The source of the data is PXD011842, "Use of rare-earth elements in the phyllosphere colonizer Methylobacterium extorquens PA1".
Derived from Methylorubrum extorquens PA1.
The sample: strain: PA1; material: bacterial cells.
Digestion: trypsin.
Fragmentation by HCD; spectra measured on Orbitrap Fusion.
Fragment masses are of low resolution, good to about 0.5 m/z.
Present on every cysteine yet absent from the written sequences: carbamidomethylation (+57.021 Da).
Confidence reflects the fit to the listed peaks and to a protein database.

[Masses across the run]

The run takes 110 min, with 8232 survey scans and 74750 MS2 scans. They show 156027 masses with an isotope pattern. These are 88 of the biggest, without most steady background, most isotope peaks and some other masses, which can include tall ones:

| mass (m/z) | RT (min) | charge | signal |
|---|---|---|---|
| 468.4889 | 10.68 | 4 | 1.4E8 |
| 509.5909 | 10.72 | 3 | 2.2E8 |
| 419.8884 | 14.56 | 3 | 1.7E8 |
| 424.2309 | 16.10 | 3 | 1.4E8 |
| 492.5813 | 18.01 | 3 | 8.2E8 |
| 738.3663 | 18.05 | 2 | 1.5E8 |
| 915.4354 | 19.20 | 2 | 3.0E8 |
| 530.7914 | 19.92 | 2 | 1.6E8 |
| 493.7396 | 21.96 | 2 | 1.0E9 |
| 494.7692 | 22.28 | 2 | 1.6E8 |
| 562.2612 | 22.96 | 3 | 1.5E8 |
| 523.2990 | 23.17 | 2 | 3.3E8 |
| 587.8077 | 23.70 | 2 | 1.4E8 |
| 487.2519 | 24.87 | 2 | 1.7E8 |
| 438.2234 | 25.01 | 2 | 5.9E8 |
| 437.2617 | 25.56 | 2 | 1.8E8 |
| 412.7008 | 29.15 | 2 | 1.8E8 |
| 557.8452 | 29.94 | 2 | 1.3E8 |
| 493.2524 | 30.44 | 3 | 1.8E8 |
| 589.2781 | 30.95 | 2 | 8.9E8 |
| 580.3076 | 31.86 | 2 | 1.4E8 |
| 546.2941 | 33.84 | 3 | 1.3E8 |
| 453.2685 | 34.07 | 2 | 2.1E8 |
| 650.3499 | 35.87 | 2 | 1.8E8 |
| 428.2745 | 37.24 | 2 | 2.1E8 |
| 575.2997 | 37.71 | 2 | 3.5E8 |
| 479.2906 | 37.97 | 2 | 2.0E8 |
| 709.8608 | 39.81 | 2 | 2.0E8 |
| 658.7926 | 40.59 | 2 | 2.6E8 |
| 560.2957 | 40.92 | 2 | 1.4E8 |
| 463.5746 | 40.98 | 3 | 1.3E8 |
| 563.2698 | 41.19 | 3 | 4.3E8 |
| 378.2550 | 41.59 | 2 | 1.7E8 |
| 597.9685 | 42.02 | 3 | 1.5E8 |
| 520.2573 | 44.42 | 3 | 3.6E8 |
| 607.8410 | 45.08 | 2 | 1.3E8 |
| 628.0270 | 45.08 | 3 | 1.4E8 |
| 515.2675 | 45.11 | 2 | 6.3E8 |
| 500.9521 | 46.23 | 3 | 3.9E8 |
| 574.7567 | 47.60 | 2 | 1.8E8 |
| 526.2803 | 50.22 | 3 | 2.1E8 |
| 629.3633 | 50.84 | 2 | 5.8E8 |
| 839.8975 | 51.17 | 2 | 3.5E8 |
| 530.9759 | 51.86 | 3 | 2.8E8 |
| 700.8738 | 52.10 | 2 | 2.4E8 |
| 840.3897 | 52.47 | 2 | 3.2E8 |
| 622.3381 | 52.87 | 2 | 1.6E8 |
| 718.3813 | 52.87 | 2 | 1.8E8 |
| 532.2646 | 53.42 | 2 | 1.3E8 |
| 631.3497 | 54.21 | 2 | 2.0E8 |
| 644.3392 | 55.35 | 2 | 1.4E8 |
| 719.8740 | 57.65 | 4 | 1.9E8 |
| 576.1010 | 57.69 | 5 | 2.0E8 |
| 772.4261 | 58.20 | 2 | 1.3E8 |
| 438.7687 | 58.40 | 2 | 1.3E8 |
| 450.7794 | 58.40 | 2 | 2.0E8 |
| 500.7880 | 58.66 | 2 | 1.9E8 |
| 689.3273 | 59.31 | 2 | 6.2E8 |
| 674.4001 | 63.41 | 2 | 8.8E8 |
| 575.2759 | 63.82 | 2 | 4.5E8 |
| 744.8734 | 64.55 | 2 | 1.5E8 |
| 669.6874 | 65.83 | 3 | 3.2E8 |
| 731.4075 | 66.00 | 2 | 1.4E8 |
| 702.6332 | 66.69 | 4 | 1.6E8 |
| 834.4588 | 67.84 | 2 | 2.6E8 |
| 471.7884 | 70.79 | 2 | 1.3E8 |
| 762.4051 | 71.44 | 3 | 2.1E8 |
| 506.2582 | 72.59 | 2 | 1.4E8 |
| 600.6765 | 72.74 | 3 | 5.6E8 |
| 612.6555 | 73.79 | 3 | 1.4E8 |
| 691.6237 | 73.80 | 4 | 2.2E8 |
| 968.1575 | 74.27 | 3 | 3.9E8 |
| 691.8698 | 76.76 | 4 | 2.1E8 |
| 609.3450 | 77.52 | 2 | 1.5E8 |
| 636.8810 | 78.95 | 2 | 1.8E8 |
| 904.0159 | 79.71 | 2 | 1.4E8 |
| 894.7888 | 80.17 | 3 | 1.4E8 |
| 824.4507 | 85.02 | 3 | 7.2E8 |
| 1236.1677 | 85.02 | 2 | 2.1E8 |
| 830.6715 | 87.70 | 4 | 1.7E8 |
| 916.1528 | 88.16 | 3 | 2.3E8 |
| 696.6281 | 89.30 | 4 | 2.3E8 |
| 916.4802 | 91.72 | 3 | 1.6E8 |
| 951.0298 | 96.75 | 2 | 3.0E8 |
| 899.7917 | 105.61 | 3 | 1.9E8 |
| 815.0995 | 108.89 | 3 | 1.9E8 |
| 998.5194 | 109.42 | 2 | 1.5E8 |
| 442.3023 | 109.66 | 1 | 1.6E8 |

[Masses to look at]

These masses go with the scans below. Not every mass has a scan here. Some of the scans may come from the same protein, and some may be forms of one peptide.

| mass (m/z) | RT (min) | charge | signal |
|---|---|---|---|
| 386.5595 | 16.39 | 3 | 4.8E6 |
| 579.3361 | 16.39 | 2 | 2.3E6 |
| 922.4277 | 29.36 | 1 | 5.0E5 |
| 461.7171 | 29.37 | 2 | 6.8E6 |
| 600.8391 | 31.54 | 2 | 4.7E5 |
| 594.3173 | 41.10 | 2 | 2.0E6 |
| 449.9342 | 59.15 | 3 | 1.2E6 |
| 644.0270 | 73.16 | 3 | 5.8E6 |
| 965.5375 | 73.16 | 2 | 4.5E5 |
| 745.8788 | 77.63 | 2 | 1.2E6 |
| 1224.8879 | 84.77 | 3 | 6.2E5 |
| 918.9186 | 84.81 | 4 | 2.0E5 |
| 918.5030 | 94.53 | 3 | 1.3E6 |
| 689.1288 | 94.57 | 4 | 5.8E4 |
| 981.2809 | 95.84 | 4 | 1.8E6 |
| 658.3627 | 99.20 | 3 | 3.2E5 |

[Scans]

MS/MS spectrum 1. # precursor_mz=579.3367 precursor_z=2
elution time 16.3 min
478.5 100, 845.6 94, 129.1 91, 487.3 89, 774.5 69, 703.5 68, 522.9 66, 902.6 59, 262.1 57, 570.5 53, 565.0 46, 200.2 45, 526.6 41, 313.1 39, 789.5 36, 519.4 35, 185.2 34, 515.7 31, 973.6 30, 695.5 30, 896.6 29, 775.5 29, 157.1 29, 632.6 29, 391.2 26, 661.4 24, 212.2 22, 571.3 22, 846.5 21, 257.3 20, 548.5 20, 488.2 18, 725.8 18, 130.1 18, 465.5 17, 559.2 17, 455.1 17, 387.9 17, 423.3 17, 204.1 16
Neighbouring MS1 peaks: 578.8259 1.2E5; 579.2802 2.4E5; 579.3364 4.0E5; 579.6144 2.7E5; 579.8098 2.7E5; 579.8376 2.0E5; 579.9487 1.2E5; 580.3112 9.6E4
Match: LAQAAALKESR, firm
Peak assignments:
ion	m/z
y1-H2O or a2	157.1
b2	185.2
y2	262.1
b3	313.1
y7^2	387.9
y3	391.2
y8^2	423.3
y9^2	487.3
y4	519.4
y10^2	522.9
prec-H2O^2	570.5
y5	632.6
y6	703.5
y7	774.5
y7 13C	775.5
y8	845.6
y8 13C	846.5
b9	896.6
y9	973.6

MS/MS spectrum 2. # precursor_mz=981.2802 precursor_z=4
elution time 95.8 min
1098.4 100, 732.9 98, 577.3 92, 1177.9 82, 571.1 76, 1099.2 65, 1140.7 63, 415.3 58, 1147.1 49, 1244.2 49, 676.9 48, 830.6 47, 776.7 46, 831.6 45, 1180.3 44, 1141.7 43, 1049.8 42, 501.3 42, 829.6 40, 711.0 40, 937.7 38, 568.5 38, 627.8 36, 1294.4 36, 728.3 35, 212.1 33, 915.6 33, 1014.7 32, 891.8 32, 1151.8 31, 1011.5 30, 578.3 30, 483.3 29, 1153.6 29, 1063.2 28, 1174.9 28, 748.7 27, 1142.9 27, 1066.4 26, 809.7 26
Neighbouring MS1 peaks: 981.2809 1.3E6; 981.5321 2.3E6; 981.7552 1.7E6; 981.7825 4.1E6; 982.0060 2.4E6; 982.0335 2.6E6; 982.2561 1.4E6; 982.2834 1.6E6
Match: AALTENVGLGDKLSLSGTPAFVIGDEILPGAVGVEPMRK, tentative
Peak assignments:
ion	m/z
y11^2	571.1
y14^2	748.7
y8	915.6
y20^2	1049.8
y21^2	1098.4
y11	1140.7
y11 13C	1141.7

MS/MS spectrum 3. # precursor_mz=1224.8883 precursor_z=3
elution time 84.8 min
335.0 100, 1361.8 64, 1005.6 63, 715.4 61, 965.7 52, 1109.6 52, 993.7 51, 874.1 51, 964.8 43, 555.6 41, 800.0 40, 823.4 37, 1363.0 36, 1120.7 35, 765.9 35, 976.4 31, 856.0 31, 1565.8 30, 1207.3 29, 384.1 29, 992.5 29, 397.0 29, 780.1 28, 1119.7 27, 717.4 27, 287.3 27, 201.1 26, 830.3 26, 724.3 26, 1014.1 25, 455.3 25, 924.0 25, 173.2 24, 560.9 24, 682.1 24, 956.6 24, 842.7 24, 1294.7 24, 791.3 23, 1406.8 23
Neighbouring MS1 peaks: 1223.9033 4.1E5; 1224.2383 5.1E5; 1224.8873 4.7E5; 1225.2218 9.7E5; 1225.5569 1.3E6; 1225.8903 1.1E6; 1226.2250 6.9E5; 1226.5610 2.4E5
Match: EALTNSPHGIVAGNPNGDVTVVEFFDYNCGYCR, good
Peak assignments:
ion	m/z
a2	173.2
b2	201.1
y5	715.4
y11^2	765.9
y7	992.5
b11	1119.7
y30^3	1120.7
b14	1361.8
b14 13C	1363.0

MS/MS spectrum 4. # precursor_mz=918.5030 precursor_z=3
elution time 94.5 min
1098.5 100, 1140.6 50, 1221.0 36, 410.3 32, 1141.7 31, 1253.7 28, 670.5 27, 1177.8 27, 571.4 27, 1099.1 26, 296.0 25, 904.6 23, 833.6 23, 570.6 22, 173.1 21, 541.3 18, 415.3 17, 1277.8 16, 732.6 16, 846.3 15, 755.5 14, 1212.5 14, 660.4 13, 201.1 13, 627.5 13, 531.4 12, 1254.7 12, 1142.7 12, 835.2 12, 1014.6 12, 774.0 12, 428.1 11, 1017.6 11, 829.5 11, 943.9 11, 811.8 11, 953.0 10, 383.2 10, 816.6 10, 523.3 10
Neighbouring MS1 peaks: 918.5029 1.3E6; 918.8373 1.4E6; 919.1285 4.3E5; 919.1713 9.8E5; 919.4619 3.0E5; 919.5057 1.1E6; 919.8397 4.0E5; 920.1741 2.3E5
Match: LSLSGTPAFVIGDEILPGAVGVEPMRK, good
Peak assignments:
ion	m/z
a2	173.1
b2	201.1
b4-H2O	383.2
y4	531.4
b6-H2O	541.3
y12^2 or y18^3	627.5
y5	660.4
y21^3	732.6
y7	816.6
y21^2	1098.5
y11	1140.6
y11 13C	1141.7
y24^2	1221.0
y12	1253.7
y12 13C	1254.7

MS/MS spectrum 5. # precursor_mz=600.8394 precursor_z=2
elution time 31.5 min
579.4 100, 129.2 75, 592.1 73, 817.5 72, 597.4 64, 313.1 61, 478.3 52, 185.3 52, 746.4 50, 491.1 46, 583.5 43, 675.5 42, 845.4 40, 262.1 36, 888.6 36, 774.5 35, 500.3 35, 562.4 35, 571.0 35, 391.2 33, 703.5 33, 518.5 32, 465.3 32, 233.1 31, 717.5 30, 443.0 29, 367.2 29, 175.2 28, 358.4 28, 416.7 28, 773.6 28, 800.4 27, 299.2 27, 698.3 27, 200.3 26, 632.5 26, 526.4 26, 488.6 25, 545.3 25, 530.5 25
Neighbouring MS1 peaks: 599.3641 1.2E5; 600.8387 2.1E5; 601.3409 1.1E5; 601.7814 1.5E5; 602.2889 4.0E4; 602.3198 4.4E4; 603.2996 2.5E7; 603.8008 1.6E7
Compared with scan 1, the neutral mass is about 43.01 Da heavier. The peaks in common include scan 1's b2, b3, y2 and y3. Shifted by that mass: that scan's y4 to 562.4, y5 to 675.5, y6 to 746.4, y7 to 817.5, y8 to 888.6.
Match: LAQAAALK(carb)ESR, good
Peak assignments:
ion	m/z
y1	175.2
b2	185.3
y2	262.1
b3	313.1
b4-NH3	367.2
y3	391.2
b6	526.4
y4-NH3	545.3
y4	562.4
prec-H2O^2	592.1
y5	675.5
y6	746.4
y7-NH3	800.4
y7	817.5
y8	888.6

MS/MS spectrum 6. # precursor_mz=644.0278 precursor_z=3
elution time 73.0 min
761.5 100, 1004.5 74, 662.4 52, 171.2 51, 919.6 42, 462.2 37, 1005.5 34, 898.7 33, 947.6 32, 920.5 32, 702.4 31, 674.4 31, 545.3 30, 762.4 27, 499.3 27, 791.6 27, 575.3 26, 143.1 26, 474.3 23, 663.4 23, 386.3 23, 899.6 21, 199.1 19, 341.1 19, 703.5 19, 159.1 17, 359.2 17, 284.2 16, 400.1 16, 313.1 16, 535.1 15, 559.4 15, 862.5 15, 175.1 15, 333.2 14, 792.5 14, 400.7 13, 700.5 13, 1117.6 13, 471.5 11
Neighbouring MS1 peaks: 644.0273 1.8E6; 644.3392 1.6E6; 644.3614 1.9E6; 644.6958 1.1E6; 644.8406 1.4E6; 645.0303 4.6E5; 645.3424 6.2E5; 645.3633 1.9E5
Match: VVLKDFPVLGAESLEASR, firm
Peak assignments:
ion	m/z
a2	171.2
y1	175.1
b2	199.1
a3	284.2
y3	333.2
b7^2	400.1
y4	462.2
b10^2	535.1
y5	575.3
y6	662.4
y6 13C	663.4
b6	702.4
b6 13C	703.5
y7	791.6
y7 13C	792.5
y8	862.5
b8	898.7
b8 13C	899.6
y9	919.6

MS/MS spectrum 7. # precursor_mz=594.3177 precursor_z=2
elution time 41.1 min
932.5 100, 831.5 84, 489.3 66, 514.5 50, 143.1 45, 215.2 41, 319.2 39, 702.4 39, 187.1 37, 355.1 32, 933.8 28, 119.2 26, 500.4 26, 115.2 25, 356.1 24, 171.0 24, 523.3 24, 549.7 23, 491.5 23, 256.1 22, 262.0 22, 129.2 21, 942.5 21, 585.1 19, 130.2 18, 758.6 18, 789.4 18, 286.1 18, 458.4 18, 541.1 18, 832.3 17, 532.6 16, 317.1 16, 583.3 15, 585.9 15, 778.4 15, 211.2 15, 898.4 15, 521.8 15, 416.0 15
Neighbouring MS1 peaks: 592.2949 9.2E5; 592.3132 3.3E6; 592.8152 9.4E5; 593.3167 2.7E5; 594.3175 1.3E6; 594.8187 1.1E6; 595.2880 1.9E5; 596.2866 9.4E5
Match: AALTENVGLGDK, firm
Peak assignments:
ion	m/z
a2	115.2
b2	143.1
b3	256.1
y2	262.0
y3	319.2
y5	489.3
y10-H2O^2	514.5
y10^2	523.3
b6-NH3	583.3
y7	702.4
y8	831.5
y8 13C	832.3
y9	932.5

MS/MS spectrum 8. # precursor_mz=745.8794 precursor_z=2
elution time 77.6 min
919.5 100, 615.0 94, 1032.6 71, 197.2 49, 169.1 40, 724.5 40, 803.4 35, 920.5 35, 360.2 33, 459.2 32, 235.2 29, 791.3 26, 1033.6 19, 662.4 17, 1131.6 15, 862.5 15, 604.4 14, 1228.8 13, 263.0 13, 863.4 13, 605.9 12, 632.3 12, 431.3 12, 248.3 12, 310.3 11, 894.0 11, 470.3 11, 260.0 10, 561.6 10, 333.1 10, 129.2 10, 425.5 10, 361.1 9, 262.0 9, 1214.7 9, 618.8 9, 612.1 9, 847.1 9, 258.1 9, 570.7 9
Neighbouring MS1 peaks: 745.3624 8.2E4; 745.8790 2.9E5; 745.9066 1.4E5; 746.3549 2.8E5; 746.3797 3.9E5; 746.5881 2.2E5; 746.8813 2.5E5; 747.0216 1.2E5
Against scan 6, this peptide measures about 439.32 Da lighter. Recurring here: scan 6's y3, y6, y7, y8 and y9. Moved by the same mass: scan 6's b6 to 263.0 (b2 here), b8 to 459.2 (b4 here).
Match: DFPVLGAESLEASR, firm
Peak assignments:
ion	m/z
a2	235.2
y2	262.0
b2	263.0
y3	333.1
b3	360.2
b3 13C	361.1
a4	431.3
b4	459.2
y12-H2O^2	605.9
y12^2	615.0
y6	662.4
y7	791.3
y8	862.5
y9	919.5
y9 13C	920.5
y10	1032.6
y10 13C	1033.6
y11	1131.6
y12	1228.8

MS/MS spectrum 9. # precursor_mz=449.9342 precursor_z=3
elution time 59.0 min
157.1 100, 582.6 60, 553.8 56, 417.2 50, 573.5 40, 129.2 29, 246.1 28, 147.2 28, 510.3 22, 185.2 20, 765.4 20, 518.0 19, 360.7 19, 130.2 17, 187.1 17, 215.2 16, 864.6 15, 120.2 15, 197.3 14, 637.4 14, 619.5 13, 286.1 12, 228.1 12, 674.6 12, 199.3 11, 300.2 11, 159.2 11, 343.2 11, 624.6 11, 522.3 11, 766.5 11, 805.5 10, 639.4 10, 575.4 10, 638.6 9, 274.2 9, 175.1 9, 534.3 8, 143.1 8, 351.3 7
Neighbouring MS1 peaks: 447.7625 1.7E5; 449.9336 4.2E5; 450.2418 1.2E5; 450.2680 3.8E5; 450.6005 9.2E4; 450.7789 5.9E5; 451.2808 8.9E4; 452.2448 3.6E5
Match: AIEGIVKDYLVK, firm
Peak assignments:
ion	m/z
y1-H2O	129.2
y1	147.2
a2	157.1
b2	185.2
y2	246.1
a3	286.1
a4	343.2
y9^2	518.0
y4	522.3
y10-H2O^2	573.5
y10^2	582.6
y5	637.4
y6	765.4
y6 13C	766.5
y7	864.6

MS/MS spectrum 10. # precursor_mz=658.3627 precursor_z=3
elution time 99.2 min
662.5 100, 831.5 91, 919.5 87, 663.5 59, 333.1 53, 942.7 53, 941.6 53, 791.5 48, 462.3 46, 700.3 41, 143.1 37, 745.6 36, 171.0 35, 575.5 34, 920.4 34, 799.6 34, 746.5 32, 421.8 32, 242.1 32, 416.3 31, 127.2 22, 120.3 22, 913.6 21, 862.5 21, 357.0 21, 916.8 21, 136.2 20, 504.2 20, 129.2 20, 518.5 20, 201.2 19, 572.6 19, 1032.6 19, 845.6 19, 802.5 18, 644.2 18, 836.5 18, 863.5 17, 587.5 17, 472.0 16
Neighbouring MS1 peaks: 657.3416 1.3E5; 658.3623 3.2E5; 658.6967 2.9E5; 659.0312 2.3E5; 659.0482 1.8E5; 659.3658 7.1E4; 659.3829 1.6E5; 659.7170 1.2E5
Relative to scan 6, this peptide measures about 43.00 Da heavier. Recurring here: that scan's y3, y4, y5, y6, y7, y8 and y9. Moved by the same mass, divided by the ion's charge: scan 6's b2 to 242.1, b6 to 745.6, b7^2 to 421.8, b8 to 941.6.
Match: (carb)-VVLKDFPVLGAESLEASR, fair
Peak assignments:
ion	m/z
Imm-F	120.3
b1	143.1
b2	242.1
y3	333.1
b7^2	421.8
y4	462.3
y5	575.5
y6	662.5
b13^2	700.3
b6	745.6
y7	791.5
y8	862.5
a8	913.6
y9	919.5
y9 13C	920.4
b8	941.6
y10	1032.6

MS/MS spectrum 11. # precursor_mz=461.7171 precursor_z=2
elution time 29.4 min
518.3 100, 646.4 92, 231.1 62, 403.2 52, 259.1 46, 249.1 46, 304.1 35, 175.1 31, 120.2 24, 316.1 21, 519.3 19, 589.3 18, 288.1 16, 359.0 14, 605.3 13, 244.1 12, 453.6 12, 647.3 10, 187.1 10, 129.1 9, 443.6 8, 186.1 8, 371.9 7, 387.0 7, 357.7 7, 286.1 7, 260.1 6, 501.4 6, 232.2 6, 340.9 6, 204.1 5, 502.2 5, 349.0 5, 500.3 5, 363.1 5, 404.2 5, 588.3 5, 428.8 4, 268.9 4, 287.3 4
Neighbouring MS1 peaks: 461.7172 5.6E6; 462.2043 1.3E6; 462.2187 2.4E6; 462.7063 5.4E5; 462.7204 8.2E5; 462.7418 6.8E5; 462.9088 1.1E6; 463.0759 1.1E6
Match: EFGADVER, firm
Peak assignments:
ion	m/z
Imm-F	120.2
y1	175.1
a2	249.1
b2-H2O	259.1
y2	304.1
b3-H2O	316.1
y3	403.2
y3 13C	404.2
y4-H2O	500.3
y4	518.3
y4 13C	519.3
y5	589.3
y6	646.4
y6 13C	647.3

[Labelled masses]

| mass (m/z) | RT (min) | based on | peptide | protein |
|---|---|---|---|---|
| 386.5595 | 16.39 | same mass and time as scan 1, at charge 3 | LAQAAALKESR | Putative periplasmic oxidoreductase thioredoxin domain (A0A2N9AMB3) |
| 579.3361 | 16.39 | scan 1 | LAQAAALKESR | Putative periplasmic oxidoreductase thioredoxin domain (A0A2N9AMB3) |
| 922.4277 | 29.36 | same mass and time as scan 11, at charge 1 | EFGADVER | Putative periplasmic oxidoreductase thioredoxin domain (A0A2N9AMB3) |
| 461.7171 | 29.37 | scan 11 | EFGADVER | Putative periplasmic oxidoreductase thioredoxin domain (A0A2N9AMB3) |
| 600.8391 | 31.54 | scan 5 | LAQAAALK(carb)ESR | Putative periplasmic oxidoreductase thioredoxin domain (A0A2N9AMB3) |
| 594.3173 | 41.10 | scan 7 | AALTENVGLGDK | Putative periplasmic oxidoreductase thioredoxin domain (A0A2N9AMB3) |
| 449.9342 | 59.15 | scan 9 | AIEGIVKDYLVK | Putative periplasmic oxidoreductase thioredoxin domain (A0A2N9AMB3) |
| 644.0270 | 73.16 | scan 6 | VVLKDFPVLGAESLEASR | Putative periplasmic oxidoreductase thioredoxin domain (A0A2N9AMB3) |
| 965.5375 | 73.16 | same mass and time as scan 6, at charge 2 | VVLKDFPVLGAESLEASR | Putative periplasmic oxidoreductase thioredoxin domain (A0A2N9AMB3) |
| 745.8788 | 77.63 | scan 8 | DFPVLGAESLEASR | Putative periplasmic oxidoreductase thioredoxin domain (A0A2N9AMB3) |
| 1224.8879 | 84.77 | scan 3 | EALTNSPHGIVAGNPNGDVTVVEFFDYNCGYCR | Putative periplasmic oxidoreductase thioredoxin domain (A0A2N9AMB3) |
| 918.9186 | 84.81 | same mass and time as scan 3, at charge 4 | EALTNSPHGIVAGNPNGDVTVVEFFDYNCGYCR | Putative periplasmic oxidoreductase thioredoxin domain (A0A2N9AMB3) |
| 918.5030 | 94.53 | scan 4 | LSLSGTPAFVIGDEILPGAVGVEPMRK | Putative periplasmic oxidoreductase thioredoxin domain (A0A2N9AMB3) |
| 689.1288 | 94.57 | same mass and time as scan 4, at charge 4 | LSLSGTPAFVIGDEILPGAVGVEPMRK | Putative periplasmic oxidoreductase thioredoxin domain (A0A2N9AMB3) |
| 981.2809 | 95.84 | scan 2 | AALTENVGLGDKLSLSGTPAFVIGDEILPGAVGVEPMRK (uncertain) | Putative periplasmic oxidoreductase thioredoxin domain (A0A2N9AMB3), if the peptide is right |
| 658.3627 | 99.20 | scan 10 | (carb)-VVLKDFPVLGAESLEASR (uncertain) | Putative periplasmic oxidoreductase thioredoxin domain (A0A2N9AMB3), if the peptide is right |

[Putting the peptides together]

- Scans 1, 3, 4, 5, 6, 7, 8, 9 and 11: 8 peptides of Putative periplasmic oxidoreductase thioredoxin domain (TK0001_1895, A0A2N9AMB3, Methylorubrum extorquens). These scans cover residues 45-56, 78-121, 139-156, 195-202 and 214-252 of its 265 residues. Scans 2 and 10 may belong here too.